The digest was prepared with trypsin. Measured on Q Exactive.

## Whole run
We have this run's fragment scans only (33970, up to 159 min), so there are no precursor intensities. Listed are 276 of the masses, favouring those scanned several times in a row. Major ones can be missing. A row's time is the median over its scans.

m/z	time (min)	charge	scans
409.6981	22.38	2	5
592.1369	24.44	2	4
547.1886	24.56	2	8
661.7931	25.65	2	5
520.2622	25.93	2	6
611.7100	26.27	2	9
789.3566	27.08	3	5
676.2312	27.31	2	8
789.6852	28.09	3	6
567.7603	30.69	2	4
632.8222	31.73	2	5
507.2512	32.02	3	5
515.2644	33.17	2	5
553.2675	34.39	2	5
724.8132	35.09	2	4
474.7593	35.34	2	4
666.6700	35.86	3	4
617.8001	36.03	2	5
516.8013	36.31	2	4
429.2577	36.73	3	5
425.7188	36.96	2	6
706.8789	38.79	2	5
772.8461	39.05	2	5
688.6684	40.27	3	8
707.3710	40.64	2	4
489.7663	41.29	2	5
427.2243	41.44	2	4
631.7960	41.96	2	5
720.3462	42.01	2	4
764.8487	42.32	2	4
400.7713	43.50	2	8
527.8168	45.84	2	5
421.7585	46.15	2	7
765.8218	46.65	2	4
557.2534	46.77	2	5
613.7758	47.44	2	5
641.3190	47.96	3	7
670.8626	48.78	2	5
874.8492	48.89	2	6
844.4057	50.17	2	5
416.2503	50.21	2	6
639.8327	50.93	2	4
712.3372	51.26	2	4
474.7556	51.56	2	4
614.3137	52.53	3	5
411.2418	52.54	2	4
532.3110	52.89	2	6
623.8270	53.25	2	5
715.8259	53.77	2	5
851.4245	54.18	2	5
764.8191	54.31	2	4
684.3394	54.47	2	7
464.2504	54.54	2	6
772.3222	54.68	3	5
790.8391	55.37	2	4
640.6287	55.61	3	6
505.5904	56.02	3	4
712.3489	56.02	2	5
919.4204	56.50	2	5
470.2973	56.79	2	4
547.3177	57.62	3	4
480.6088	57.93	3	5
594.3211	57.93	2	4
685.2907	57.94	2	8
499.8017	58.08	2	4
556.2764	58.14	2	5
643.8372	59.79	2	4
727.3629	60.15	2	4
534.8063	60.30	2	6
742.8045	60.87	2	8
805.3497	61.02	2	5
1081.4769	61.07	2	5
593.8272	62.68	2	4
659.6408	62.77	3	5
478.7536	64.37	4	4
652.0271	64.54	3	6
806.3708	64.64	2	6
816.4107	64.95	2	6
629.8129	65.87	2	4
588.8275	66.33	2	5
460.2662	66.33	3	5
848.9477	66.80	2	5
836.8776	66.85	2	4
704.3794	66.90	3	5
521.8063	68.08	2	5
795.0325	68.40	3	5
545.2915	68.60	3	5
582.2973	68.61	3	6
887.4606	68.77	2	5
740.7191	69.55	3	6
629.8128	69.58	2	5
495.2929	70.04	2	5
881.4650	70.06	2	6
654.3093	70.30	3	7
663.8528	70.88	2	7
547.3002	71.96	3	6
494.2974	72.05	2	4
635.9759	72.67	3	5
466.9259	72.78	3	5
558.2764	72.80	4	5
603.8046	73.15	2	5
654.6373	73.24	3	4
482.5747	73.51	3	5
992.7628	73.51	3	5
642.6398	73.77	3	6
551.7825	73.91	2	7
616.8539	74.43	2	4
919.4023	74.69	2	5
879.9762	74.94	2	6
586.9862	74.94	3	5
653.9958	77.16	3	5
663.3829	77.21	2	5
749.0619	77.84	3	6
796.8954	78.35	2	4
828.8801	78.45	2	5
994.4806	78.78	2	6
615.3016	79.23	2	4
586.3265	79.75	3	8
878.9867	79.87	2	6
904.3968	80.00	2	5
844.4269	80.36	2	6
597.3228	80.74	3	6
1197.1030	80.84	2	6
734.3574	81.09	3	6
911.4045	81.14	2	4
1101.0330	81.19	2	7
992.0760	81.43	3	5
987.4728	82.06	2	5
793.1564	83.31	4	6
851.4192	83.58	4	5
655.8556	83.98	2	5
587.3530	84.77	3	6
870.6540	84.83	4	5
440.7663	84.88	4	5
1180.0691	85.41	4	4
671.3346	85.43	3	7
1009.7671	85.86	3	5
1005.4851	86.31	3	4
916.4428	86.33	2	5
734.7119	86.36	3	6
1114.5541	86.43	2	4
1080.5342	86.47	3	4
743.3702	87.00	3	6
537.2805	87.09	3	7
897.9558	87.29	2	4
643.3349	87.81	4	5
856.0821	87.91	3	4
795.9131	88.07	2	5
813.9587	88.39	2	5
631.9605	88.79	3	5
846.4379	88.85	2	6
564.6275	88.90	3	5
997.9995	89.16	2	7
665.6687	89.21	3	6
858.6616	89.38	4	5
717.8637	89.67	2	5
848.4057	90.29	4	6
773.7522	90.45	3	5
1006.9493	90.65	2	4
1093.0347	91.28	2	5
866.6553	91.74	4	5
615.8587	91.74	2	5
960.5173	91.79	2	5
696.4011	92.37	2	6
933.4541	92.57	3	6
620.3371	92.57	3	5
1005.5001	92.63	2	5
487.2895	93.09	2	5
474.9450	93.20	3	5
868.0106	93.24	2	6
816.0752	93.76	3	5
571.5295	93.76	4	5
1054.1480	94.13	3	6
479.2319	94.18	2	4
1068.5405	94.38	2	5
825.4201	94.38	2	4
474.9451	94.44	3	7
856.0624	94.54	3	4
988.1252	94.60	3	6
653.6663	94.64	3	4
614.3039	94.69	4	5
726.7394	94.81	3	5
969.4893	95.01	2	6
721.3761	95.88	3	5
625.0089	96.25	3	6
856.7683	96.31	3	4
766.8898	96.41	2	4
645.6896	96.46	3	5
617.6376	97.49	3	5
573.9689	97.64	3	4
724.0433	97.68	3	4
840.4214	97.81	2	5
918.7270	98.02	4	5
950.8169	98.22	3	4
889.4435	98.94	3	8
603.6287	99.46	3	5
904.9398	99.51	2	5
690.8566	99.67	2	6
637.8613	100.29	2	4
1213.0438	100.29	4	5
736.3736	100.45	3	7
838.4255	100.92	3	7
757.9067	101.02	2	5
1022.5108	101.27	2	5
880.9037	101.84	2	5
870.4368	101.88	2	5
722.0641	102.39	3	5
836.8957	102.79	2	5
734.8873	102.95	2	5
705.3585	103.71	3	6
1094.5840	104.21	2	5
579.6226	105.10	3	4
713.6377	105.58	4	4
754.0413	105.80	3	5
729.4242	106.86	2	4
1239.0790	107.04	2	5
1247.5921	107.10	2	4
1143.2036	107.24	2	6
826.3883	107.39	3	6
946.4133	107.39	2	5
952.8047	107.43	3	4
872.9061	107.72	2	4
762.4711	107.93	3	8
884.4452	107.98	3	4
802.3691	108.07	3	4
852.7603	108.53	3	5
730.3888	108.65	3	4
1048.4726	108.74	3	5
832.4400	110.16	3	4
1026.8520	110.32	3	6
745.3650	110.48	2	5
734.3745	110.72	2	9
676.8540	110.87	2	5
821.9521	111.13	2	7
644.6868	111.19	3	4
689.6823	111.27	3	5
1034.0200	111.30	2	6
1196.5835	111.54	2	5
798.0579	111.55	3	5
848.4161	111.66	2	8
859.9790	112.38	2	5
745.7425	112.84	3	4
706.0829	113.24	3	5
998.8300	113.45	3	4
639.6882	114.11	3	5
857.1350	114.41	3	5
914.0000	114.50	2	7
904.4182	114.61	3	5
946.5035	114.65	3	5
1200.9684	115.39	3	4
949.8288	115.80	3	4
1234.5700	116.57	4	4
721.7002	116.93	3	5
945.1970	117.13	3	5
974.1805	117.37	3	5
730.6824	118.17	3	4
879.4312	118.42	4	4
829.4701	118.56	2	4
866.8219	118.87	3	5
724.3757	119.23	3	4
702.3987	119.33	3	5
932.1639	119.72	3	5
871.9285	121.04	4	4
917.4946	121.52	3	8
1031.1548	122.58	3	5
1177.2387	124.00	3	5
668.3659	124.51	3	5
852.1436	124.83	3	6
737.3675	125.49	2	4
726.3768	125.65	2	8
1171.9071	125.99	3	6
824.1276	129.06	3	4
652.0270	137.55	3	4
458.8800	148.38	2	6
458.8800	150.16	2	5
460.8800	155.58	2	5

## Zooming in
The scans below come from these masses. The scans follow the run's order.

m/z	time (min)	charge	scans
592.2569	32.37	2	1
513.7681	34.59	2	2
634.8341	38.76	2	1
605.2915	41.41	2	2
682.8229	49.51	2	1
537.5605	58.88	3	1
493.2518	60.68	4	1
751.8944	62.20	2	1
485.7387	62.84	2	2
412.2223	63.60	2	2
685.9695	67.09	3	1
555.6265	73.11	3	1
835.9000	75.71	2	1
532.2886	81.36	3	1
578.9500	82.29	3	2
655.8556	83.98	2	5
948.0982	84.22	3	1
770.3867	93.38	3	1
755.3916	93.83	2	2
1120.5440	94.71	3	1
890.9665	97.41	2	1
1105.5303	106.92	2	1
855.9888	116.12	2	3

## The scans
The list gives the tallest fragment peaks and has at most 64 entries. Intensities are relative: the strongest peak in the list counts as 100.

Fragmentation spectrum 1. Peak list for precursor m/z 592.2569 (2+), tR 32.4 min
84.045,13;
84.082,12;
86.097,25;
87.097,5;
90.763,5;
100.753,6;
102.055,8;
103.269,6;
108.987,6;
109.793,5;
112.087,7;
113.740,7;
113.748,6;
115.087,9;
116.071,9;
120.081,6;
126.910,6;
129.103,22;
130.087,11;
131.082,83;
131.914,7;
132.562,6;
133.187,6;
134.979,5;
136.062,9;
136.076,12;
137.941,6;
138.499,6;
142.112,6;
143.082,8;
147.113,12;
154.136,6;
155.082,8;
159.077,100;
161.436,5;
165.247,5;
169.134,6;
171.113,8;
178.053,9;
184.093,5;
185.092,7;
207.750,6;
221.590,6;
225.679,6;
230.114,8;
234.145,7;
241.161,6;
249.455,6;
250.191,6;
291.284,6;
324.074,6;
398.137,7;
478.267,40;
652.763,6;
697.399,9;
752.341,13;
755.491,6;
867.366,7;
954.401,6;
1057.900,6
Suggested sequence: SAASDGGC(cam)PFSK (confidence 0.99)
Marked peaks: 84.082: imm(K-17), 115.087: int. AA-28, 120.081: imm(F), 129.103: y1-18, 130.087: y1-17, 131.082: a2, 143.082: int. AA, 147.113: y1, 159.077: b2, 230.114: b3, 234.145: y2, 478.267: y4, 752.341: y7, 867.366: y8, 954.401: y9

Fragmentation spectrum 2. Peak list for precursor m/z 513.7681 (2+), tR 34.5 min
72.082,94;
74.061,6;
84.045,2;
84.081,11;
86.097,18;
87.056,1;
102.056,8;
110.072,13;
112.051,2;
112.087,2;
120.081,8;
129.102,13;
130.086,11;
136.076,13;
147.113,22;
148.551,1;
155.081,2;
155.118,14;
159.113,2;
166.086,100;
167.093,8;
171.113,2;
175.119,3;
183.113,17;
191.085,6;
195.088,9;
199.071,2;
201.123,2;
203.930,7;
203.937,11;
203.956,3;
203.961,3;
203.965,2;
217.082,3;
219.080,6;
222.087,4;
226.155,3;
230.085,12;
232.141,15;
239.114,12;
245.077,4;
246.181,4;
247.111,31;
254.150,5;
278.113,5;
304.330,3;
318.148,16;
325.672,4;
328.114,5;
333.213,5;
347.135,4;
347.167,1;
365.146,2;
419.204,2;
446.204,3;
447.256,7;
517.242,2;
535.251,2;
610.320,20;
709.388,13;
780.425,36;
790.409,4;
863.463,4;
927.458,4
Suggested sequence: unknown

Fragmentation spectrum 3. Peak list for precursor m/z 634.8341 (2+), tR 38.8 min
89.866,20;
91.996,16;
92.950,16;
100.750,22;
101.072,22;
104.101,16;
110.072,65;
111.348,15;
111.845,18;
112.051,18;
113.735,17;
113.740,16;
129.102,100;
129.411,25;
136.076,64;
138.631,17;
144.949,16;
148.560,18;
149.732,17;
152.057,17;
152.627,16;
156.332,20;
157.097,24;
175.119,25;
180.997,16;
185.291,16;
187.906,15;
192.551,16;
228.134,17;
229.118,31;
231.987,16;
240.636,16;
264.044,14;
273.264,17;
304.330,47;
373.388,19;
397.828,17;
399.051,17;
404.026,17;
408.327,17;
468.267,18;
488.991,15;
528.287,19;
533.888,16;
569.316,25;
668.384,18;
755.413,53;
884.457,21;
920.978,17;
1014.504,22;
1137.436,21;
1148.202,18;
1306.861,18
Suggested sequence: GVVEESVTGVHR (confidence 0.99)
Marked peaks: 110.072: imm(H), 129.102: a2, 157.097: b2, 175.119: y1, 468.267: y4, 569.316: y5, 668.384: y6, 755.413: y7, 884.457: y8

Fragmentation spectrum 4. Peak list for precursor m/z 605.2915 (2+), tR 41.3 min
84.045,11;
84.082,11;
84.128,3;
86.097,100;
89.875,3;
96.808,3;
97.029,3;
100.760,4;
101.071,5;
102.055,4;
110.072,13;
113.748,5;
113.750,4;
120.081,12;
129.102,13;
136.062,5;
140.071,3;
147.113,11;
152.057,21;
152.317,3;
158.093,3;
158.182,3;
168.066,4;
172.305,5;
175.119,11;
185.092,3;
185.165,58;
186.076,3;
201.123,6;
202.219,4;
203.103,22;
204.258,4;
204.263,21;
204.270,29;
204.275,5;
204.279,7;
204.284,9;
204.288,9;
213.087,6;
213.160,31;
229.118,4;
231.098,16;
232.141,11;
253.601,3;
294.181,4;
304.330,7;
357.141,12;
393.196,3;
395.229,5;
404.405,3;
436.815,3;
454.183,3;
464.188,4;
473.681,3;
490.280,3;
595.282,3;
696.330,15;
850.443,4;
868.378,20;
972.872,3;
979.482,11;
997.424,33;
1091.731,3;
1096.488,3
Suggested sequence: IVEGDTSFEGR (confidence 0.99)
Marked peaks: 84.045: imm(E-18), 86.097: imm(L/I), 102.055: imm(E), 120.081: imm(F), 158.093: y1-17, 175.119: y1, 185.165: a2, 201.123: int. VE-28, 213.160: b2, 229.118: int. VE, 232.141: y2, 595.282: y5, 696.330: y6, 868.378: y8, 997.424: y9, 1096.488: y10

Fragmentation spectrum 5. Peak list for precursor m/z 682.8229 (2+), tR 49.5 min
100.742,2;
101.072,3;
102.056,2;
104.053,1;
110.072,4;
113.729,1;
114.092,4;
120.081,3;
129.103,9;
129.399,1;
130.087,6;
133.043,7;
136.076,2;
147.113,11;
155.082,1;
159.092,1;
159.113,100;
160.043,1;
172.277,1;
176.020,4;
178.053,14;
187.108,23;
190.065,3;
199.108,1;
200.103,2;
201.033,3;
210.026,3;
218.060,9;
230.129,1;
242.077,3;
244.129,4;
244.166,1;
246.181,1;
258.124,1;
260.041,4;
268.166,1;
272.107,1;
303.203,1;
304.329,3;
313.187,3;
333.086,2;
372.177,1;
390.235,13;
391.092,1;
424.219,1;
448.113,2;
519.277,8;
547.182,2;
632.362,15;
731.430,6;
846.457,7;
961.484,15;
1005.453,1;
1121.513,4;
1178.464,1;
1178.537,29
Suggested sequence: SVGC(cam)DDVLESGVK (confidence 0.99)
Marked peaks: 102.056: imm(E), 129.103: y1-18, 130.087: y1-17, 133.043: imm(C(cam)), 147.113: y1, 159.113: a2, 187.108: b2, 190.065: int. GC(cam)-28, 218.060: int. GC(cam), 244.129: b3, 246.181: y2, 303.203: y3, 333.086: int. GC(cam)D, 390.235: y4, 391.092: int. C(cam)DD, 448.113: int. GC(cam)DD, 519.277: y5, 632.362: y6, 731.430: y7, 846.457: y8, 961.484: y9, 1121.513: y10, 1178.537: y11

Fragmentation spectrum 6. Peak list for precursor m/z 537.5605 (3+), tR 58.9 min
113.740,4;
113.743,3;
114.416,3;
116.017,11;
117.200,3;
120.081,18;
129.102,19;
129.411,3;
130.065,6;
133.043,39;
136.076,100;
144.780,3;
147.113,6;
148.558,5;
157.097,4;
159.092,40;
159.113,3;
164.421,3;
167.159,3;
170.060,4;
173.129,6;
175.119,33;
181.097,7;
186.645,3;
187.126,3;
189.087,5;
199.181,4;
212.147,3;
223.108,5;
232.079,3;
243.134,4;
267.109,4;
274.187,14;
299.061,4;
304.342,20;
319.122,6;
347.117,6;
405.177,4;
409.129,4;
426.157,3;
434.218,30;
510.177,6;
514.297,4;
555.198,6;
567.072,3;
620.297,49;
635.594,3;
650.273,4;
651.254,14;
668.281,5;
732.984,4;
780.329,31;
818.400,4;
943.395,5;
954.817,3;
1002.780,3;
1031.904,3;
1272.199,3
Suggested sequence: QC(cam)HELYC(cam)WC(cam)VR (confidence 0.99)
Marked peaks: 133.043: imm(C(cam)), 136.076: imm(Y), 159.092: imm(W), 175.119: y1, 243.134: int. EL, 267.109: int. HE, 274.187: y2, 319.122: int. C(cam)W-28, 347.117: int. C(cam)W, 409.129: b3-17, 426.157: b3, 434.218: y3, 510.177: int. YC(cam)W, 555.198: b4, 620.297: y4, 650.273: b5-18, 651.254: b5-17, 668.281: b5, 780.329: y5, 943.395: y6

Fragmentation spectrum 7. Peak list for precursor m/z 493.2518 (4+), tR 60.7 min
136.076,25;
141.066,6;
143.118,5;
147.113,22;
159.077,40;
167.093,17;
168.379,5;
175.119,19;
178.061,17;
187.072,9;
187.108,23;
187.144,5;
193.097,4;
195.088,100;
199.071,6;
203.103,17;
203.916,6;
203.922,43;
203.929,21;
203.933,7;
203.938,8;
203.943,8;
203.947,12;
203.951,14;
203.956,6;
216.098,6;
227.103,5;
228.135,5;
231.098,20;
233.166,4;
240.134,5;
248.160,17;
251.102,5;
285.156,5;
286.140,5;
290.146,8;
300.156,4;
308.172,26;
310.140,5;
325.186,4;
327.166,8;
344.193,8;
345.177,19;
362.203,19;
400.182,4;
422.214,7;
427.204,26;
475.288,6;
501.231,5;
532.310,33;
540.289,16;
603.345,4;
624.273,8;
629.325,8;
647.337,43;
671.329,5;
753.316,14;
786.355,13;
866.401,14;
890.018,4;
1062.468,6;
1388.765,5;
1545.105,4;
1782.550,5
Suggested sequence: GHINSDEIKDTIDGLNTK (confidence 0.99)
Marked peaks: 147.113: y1, 167.093: a2, 195.088: b2, 216.098: int. NT, 228.135: int. IN, 248.160: y2, 285.156: int. GLN, 286.140: int. IDG, 308.172: b3, 344.193: y3-18, 345.177: y3-17, 362.203: y3, 400.182: int. DGLN, 422.214: b4, 475.288: y4, 532.310: y5, 624.273: b6, 629.325: y6-18, 647.337: y6, 753.316: b7, 866.401: b8

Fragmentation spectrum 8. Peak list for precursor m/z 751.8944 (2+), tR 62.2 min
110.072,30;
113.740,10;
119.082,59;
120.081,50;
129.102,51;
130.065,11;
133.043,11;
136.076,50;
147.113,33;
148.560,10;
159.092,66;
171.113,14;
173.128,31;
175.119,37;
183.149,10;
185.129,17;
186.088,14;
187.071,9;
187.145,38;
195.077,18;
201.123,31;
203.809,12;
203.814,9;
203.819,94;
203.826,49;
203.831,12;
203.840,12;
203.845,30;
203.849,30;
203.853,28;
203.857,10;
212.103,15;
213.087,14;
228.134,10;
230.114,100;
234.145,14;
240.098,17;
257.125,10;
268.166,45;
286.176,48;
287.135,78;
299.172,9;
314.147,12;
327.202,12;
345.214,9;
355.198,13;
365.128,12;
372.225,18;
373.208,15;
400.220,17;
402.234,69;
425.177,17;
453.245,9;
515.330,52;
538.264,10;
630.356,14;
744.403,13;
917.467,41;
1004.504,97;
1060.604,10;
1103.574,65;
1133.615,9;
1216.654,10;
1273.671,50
Suggested sequence: TQGLVSSAEDLGVAR (confidence 0.99)
Marked peaks: 175.119: y1, 212.103: b2-18, 213.087: b2-17, 228.134: int. GVA, 230.114: b2, 287.135: b3, 299.172: int. QGL, 372.225: a4, 400.220: b4, 515.330: y5, 630.356: y6, 917.467: y9, 1004.504: y10, 1103.574: y11, 1216.654: y12, 1273.671: y13

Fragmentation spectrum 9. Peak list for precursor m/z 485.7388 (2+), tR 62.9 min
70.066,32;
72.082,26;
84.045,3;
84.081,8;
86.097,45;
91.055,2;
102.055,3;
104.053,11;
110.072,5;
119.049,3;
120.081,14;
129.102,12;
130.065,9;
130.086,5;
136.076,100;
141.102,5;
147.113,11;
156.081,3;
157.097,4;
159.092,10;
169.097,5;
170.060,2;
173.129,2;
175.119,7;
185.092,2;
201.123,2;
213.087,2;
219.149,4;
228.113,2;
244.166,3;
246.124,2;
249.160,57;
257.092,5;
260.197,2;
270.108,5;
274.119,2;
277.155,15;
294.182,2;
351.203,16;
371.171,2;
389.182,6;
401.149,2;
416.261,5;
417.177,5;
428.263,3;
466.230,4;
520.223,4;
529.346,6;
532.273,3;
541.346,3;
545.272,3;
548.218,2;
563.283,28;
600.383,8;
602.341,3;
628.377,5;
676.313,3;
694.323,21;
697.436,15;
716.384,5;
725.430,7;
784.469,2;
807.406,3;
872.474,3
Suggested sequence: YLMPDGFK (confidence 0.99)
Marked peaks: 70.066: imm(P), 84.081: imm(K-17), 86.097: imm(L/I), 104.053: imm(M), 120.081: imm(F), 129.102: y1-18, 130.086: y1-17, 136.076: imm(Y), 147.113: y1, 185.092: int. PD-28, 213.087: int. PD, 249.160: a2, 270.108: int. PDG, 277.155: b2, 294.182: y2, 351.203: y3, 401.149: int. MPDG, 417.177: int. PDGF, 466.230: y4, 545.272: y5-18, 563.283: y5, 676.313: y6-18, 694.323: y6, 807.406: y7

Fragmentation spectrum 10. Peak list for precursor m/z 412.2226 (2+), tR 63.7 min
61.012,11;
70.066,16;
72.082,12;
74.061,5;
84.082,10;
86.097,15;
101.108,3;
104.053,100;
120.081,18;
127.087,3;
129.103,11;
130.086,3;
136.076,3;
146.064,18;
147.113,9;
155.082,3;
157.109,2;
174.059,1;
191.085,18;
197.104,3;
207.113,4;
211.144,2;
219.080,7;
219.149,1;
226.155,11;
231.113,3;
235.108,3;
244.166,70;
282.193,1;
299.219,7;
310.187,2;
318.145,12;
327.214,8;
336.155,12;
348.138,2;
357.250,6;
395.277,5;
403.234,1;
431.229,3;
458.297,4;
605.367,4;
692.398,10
Suggested sequence: MSFTLPK (confidence 0.99)
Marked peaks: 70.066: imm(P), 74.061: imm(T), 84.082: imm(K-17), 86.097: imm(L/I), 101.108: imm(K), 104.053: imm(M), 120.081: imm(F), 129.103: y1-18, 130.086: y1-17, 147.113: y1, 191.085: a2, 207.113: int. SF-28, 211.144: int. LP, 219.080: b2, 226.155: y2-18, 235.108: int. SF, 244.166: y2, 318.145: int. SFT-18, 336.155: int. SFT, 348.138: b3-18, 357.250: y3, 458.297: y4, 605.367: y5, 692.398: y6

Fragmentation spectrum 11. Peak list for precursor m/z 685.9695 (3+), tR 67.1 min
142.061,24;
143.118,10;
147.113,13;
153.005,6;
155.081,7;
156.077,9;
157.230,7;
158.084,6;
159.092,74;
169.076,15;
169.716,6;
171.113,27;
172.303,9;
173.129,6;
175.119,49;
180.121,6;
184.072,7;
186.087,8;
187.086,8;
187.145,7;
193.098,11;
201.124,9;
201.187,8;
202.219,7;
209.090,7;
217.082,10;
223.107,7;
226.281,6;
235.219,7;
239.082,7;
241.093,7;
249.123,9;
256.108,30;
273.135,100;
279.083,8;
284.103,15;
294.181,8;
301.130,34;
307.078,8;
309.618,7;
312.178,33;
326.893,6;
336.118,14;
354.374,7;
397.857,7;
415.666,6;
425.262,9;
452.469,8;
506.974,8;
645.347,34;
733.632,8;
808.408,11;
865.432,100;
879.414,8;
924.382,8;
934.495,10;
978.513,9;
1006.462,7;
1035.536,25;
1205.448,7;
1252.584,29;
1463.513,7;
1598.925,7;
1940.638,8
Suggested sequence: NWGGNGSMGC(cam)GIGYGYLHR (confidence 0.99)
Marked peaks: 143.118: int. GI-28, 159.092: imm(W), 171.113: int. GI, 175.119: y1, 273.135: a2, 284.103: b2-17, 301.130: b2, 312.178: y2, 425.262: y3, 645.347: y5, 808.408: y6, 865.432: y7, 978.513: y8, 1035.536: y9, 1252.584: y11

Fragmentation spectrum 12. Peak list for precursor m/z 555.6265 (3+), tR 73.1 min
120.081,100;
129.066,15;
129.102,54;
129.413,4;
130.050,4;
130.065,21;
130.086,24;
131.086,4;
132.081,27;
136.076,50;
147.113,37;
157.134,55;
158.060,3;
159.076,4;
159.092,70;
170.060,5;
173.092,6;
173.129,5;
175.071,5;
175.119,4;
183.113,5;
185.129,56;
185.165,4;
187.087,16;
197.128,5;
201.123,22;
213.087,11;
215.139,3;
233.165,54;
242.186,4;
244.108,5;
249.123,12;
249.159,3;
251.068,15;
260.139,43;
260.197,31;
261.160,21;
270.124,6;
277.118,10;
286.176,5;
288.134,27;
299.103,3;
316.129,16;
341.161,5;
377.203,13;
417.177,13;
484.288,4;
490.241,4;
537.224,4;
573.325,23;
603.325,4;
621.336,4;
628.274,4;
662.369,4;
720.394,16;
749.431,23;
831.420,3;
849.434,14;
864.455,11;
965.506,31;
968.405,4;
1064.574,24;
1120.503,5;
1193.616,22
Suggested sequence: IATWEVTDFRGELK (confidence 0.99)
Marked peaks: 120.081: imm(F), 129.102: y1-18, 130.086: y1-17, 147.113: y1, 157.134: a2, 159.092: imm(W), 173.092: int. AT, 173.129: int. VT-28, 183.113: int. VT-18, 185.129: b2, 201.123: int. VT, 242.186: y2-18, 260.139: int. TW-28, 260.197: y2, 270.124: int. TW-18, 286.176: b3, 288.134: int. TW, 316.129: int. WE, 417.177: int. TWE, 490.241: int. FRGE, 749.431: y6, 864.455: y7, 965.506: y8, 1064.574: y9, 1193.616: y10

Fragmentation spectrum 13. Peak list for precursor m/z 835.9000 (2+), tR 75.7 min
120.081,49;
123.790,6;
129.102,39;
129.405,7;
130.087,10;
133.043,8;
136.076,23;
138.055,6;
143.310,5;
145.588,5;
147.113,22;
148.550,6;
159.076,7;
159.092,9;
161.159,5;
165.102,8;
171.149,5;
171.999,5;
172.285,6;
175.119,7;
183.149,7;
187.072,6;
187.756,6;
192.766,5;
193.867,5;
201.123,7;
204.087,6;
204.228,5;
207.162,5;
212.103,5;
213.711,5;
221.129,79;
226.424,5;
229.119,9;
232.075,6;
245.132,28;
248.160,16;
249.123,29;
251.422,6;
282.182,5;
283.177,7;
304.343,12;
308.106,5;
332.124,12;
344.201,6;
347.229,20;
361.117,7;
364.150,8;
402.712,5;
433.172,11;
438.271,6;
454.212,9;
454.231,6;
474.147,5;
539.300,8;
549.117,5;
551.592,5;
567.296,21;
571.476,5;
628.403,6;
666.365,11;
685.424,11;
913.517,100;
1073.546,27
Suggested sequence: TFDSFC(cam)PMGPAIVTK (confidence 0.99)
Marked peaks: 120.081: imm(F), 129.102: y1-18, 130.087: y1-17, 133.043: imm(C(cam)), 147.113: y1, 201.123: int. VT, 221.129: a2, 248.160: y2, 249.123: b2, 282.182: int. PAI, 308.106: int. FC(cam), 347.229: y3, 364.150: b3, 433.172: b4-18, 454.212: int. PMGPA, 567.296: int. PMGPAI, 628.403: y6, 685.424: y7, 913.517: y9, 1073.546: y10

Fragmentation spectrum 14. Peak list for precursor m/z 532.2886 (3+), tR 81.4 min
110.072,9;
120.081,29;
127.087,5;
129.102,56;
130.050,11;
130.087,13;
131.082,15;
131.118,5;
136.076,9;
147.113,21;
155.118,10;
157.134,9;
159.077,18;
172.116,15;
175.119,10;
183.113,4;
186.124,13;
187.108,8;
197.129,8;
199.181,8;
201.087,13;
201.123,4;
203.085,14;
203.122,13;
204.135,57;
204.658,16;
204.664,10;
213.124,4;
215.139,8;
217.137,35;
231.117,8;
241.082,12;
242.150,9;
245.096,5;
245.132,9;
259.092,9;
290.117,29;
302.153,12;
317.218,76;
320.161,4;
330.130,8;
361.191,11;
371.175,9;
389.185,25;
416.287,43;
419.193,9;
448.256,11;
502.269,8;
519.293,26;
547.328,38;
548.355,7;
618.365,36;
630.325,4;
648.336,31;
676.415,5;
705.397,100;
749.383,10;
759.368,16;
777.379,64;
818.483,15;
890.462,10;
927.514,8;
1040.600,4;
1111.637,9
Suggested sequence: KTFAAEEISAMVLGK (confidence 0.99)
Marked peaks: 120.081: imm(F), 129.102: y1-18, 130.087: y1-17, 131.082: int. SA-28, 147.113: y1, 159.077: int. SA, 183.113: int. IS-18, 186.124: y2-18, 187.108: y2-17, 201.087: int. AE, 201.123: int. IS, 203.085: int. AM, 203.122: int. MV-28, 204.135: y2, 213.124: b2-17, 231.117: int. MV, 241.082: int. EE-18, 259.092: int. EE, 290.117: int. SAM, 302.153: int. AMV, 317.218: y3, 320.161: int. TFA, 330.130: int. AEE, 389.185: int. SAMV, 416.287: y4, 419.193: int. FAAE, 448.256: b4, 502.269: b5-17, 519.293: b5, 547.328: y5, 618.365: y6, 630.325: b6-18, 648.336: b6, 705.397: y7, 749.383: a7, 759.368: b7-18, 777.379: b7, 818.483: y8, 890.462: b8
Probably mixed in: MLIQALNHQLFIR (3+), giving 175.119: y1, 245.132: b2, 548.355: y4, 676.415: y5, 927.514: y7, 1040.600: y8, 1111.637: y9

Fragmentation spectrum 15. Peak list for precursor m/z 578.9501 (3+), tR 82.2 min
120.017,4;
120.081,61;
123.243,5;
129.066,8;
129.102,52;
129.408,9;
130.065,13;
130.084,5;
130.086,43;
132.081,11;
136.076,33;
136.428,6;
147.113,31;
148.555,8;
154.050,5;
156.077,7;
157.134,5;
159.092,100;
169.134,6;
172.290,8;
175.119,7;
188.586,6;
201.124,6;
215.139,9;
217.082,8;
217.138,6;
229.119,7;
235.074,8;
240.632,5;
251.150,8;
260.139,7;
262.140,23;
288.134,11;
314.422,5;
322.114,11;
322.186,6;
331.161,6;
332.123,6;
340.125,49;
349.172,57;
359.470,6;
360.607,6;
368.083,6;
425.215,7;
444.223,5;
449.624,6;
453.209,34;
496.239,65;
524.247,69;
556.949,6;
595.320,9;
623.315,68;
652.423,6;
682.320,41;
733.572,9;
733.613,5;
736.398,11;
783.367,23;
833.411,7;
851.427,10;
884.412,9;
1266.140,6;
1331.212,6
Suggested sequence: no peptide assigned

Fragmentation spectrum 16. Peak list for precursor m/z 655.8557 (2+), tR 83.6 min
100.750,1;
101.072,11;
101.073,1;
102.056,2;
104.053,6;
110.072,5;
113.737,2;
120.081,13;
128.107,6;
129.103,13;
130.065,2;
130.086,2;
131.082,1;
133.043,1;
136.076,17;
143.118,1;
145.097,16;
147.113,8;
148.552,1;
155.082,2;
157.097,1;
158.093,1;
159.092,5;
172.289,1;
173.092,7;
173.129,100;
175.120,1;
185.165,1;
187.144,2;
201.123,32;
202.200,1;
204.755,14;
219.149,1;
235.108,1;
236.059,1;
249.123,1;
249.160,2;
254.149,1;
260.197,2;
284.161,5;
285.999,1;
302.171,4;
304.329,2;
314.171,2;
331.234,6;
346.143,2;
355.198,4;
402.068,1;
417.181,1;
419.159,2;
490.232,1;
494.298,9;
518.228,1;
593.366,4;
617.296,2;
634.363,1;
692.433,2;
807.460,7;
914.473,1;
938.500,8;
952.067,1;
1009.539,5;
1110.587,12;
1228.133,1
Suggested sequence: unidentified

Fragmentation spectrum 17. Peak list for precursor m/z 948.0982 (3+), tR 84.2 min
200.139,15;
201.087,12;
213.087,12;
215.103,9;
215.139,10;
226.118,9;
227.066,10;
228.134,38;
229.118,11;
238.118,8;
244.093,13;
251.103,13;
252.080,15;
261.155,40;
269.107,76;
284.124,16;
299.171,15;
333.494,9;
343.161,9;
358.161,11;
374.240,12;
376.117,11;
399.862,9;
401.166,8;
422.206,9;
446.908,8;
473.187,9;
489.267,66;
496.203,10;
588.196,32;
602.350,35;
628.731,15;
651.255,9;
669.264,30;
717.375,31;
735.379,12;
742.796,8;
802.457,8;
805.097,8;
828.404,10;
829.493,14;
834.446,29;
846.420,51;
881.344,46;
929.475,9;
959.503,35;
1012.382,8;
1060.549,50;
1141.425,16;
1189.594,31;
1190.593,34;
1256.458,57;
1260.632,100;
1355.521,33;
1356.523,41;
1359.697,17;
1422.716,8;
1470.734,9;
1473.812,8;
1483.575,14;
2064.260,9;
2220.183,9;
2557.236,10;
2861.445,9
Suggested sequence: MHPESSPDMEDVQVAETIEDIDLNK (confidence 0.99)
Marked peaks: 200.139: int. VQ-28, 201.087: int. AE, 213.087: int. PD, 215.103: int. DV, 215.139: int. TI, 228.134: int. VQ, 229.118: int. DI, 261.155: y2, 269.107: b2, 299.171: int. QVA, 343.161: int. DVQ, 358.161: int. IED, 374.240: y3, 376.117: int. DME, 401.166: int. PESS, 473.187: int. EDID, 489.267: y4, 588.196: int. PDMED, 602.350: y5, 628.731: b11(2+), 651.255: b6-18, 669.264: b6, 717.375: y6, 735.379: y13-18(2+), 828.404: y7-18, 846.420: y7, 881.344: b8, 959.503: y8, 1012.382: b9, 1060.549: y9, 1141.425: b10, 1189.594: y10, 1190.593: y10 M+1, 1256.458: b11, 1260.632: y11, 1355.521: b12, 1356.523: b12 M+1, 1359.697: y12, 1470.734: y13-17, 1483.575: b13

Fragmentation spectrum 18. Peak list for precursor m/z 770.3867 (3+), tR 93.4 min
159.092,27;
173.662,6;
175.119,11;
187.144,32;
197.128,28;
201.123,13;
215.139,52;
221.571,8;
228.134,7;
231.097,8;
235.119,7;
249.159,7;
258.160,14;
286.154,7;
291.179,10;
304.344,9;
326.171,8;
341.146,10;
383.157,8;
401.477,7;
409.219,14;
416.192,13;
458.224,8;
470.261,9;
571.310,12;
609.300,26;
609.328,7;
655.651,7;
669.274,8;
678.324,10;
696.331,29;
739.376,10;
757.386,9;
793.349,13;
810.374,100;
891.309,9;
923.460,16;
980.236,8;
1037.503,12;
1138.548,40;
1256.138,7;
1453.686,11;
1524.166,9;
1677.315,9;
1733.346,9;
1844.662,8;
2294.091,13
Suggested sequence: no confident match

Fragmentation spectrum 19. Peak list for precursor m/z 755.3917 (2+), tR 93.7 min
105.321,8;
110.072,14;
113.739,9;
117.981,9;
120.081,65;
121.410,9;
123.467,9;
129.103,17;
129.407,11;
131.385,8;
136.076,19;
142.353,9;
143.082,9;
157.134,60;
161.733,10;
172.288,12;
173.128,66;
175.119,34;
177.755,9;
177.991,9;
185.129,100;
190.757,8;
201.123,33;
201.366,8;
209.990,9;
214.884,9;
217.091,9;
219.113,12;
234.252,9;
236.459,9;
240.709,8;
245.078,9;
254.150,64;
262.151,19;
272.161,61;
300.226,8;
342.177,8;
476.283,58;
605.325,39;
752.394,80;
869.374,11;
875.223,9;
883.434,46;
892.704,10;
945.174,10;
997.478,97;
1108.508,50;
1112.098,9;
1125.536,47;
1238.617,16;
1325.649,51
Suggested sequence: IASLQNMFETLSR (confidence 0.99)
Marked peaks: 120.081: imm(F), 157.134: a2, 173.128: int. SL-28, 175.119: y1, 185.129: b2, 201.123: int. SL, 254.150: b3-18, 262.151: y2, 272.161: b3, 476.283: y4, 605.325: y5, 752.394: y6, 883.434: y7, 997.478: y8, 1108.508: y9-17, 1125.536: y9, 1238.617: y10, 1325.649: y11

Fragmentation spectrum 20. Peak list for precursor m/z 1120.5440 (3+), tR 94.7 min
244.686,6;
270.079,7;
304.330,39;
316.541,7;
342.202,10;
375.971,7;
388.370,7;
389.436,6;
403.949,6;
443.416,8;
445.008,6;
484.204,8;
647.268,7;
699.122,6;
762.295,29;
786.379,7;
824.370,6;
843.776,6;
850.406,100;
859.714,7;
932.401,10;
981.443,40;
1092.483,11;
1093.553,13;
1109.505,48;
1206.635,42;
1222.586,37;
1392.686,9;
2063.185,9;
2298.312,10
Suggested sequence: LLDIDSEHLGIPEQEYDAVIQMPSSEFQR (confidence 0.90)
Marked peaks: 342.202: b3, 484.204: int. PEQE, 647.268: int. PEQEY, 762.295: int. PEQEYD, 786.379: b7, 850.406: y7, 981.443: y8, 1092.483: y9-17, 1093.553: b10, 1109.505: y9, 1206.635: b11, 1222.586: y10, 1392.686: y12

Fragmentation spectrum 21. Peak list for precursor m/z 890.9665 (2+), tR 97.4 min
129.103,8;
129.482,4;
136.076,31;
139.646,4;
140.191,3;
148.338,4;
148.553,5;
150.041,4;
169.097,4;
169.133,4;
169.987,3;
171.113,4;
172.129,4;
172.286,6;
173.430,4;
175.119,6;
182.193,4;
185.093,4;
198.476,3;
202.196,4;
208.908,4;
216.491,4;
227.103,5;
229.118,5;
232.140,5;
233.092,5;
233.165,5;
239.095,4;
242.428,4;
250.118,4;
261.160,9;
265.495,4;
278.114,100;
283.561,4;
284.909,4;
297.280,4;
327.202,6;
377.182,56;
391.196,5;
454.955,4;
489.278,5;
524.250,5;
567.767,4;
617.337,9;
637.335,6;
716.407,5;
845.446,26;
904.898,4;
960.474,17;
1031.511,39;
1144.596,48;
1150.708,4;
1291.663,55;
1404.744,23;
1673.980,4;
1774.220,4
Suggested sequence: YNVLFIADEVQSGLGR (confidence 0.99)
Marked peaks: 136.076: imm(Y), 171.113: int. GL, 175.119: y1, 229.118: int. EV, 232.140: y2, 233.165: int. LF-28, 250.118: a2, 261.160: int. LF, 278.114: b2, 327.202: int. NVL, 377.182: b3, 489.278: y5, 617.337: y6, 637.335: b5, 716.407: y7, 845.446: y8, 960.474: y9, 1031.511: y10, 1144.596: y11, 1291.663: y12, 1404.744: y13

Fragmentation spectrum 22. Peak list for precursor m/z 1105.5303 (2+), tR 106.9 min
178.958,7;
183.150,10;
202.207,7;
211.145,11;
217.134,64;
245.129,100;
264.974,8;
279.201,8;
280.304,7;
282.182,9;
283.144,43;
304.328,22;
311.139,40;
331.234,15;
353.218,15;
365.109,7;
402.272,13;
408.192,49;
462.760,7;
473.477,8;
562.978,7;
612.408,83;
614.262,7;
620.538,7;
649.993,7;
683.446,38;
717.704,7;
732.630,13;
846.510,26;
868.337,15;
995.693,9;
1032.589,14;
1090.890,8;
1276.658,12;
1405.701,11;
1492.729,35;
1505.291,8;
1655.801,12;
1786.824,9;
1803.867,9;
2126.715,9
Suggested sequence: FYPFYSEEDWYAPIAALK (confidence 0.99)
Marked peaks: 183.150: int. PI-28, 211.145: int. PI, 217.134: int. PF-28, 245.129: int. PF, 282.182: int. API, 283.144: a2, 311.139: b2, 331.234: y3, 353.218: int. APIA, 402.272: y4, 408.192: b3, 612.408: y6, 683.446: y7, 846.510: y8, 1032.589: y9, 1276.658: y11, 1405.701: y12, 1492.729: y13, 1655.801: y14

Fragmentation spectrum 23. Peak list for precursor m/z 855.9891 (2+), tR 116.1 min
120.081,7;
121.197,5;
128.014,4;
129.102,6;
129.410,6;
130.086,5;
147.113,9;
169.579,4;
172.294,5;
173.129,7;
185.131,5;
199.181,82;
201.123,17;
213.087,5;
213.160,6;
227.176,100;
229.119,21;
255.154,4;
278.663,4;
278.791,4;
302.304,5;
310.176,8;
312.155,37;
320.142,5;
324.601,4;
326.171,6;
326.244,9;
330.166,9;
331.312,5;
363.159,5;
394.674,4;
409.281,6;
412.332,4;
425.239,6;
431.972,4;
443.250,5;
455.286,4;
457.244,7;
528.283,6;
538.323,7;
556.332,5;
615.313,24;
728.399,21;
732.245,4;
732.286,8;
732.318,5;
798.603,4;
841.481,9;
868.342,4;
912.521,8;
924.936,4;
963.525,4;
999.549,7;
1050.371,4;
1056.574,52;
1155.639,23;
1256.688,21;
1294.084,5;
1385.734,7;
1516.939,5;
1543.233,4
Suggested sequence: LLVETVGSALISAFYK (confidence 0.75)
Marked peaks: 120.081: imm(F), 129.102: y1-18, 130.086: y1-17, 147.113: y1, 173.129: int. TV-28, 199.181: a2, 201.123: int. TV, 213.160: int. LV, 227.176: b2, 229.119: int. VE, 310.176: y2, 312.155: int. VET-18, 326.244: b3, 330.166: int. VET, 443.250: int. LVET, 455.286: b4, 457.244: y3, 528.283: y4, 538.323: b5-18, 556.332: b5, 615.313: y5, 728.399: y6, 841.481: y7, 912.521: y8, 999.549: y9, 1056.574: y10, 1155.639: y11, 1256.688: y12, 1385.734: y13

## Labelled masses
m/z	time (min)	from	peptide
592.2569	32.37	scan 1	SAASDGGC(cam)PFSK
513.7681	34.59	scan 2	unknown
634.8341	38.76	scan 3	GVVEESVTGVHR
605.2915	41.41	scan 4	IVEGDTSFEGR
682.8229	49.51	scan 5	SVGC(cam)DDVLESGVK
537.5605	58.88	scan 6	QC(cam)HELYC(cam)WC(cam)VR
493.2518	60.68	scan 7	GHINSDEIKDTIDGLNTK
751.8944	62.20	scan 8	TQGLVSSAEDLGVAR
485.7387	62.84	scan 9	YLMPDGFK
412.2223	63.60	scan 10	MSFTLPK
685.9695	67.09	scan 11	NWGGNGSMGC(cam)GIGYGYLHR
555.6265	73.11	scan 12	IATWEVTDFRGELK
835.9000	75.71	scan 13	TFDSFC(cam)PMGPAIVTK
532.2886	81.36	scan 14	KTFAAEEISAMVLGK
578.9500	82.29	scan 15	unknown
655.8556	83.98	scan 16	unknown
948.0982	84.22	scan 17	MHPESSPDMEDVQVAETIEDIDLNK
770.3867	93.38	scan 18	unknown
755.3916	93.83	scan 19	IASLQNMFETLSR
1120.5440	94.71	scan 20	LLDIDSEHLGIPEQEYDAVIQMPSSEFQR
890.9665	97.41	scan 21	YNVLFIADEVQSGLGR
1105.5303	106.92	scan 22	FYPFYSEEDWYAPIAALK
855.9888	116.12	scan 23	LLVETVGSALISAFYK (uncertain)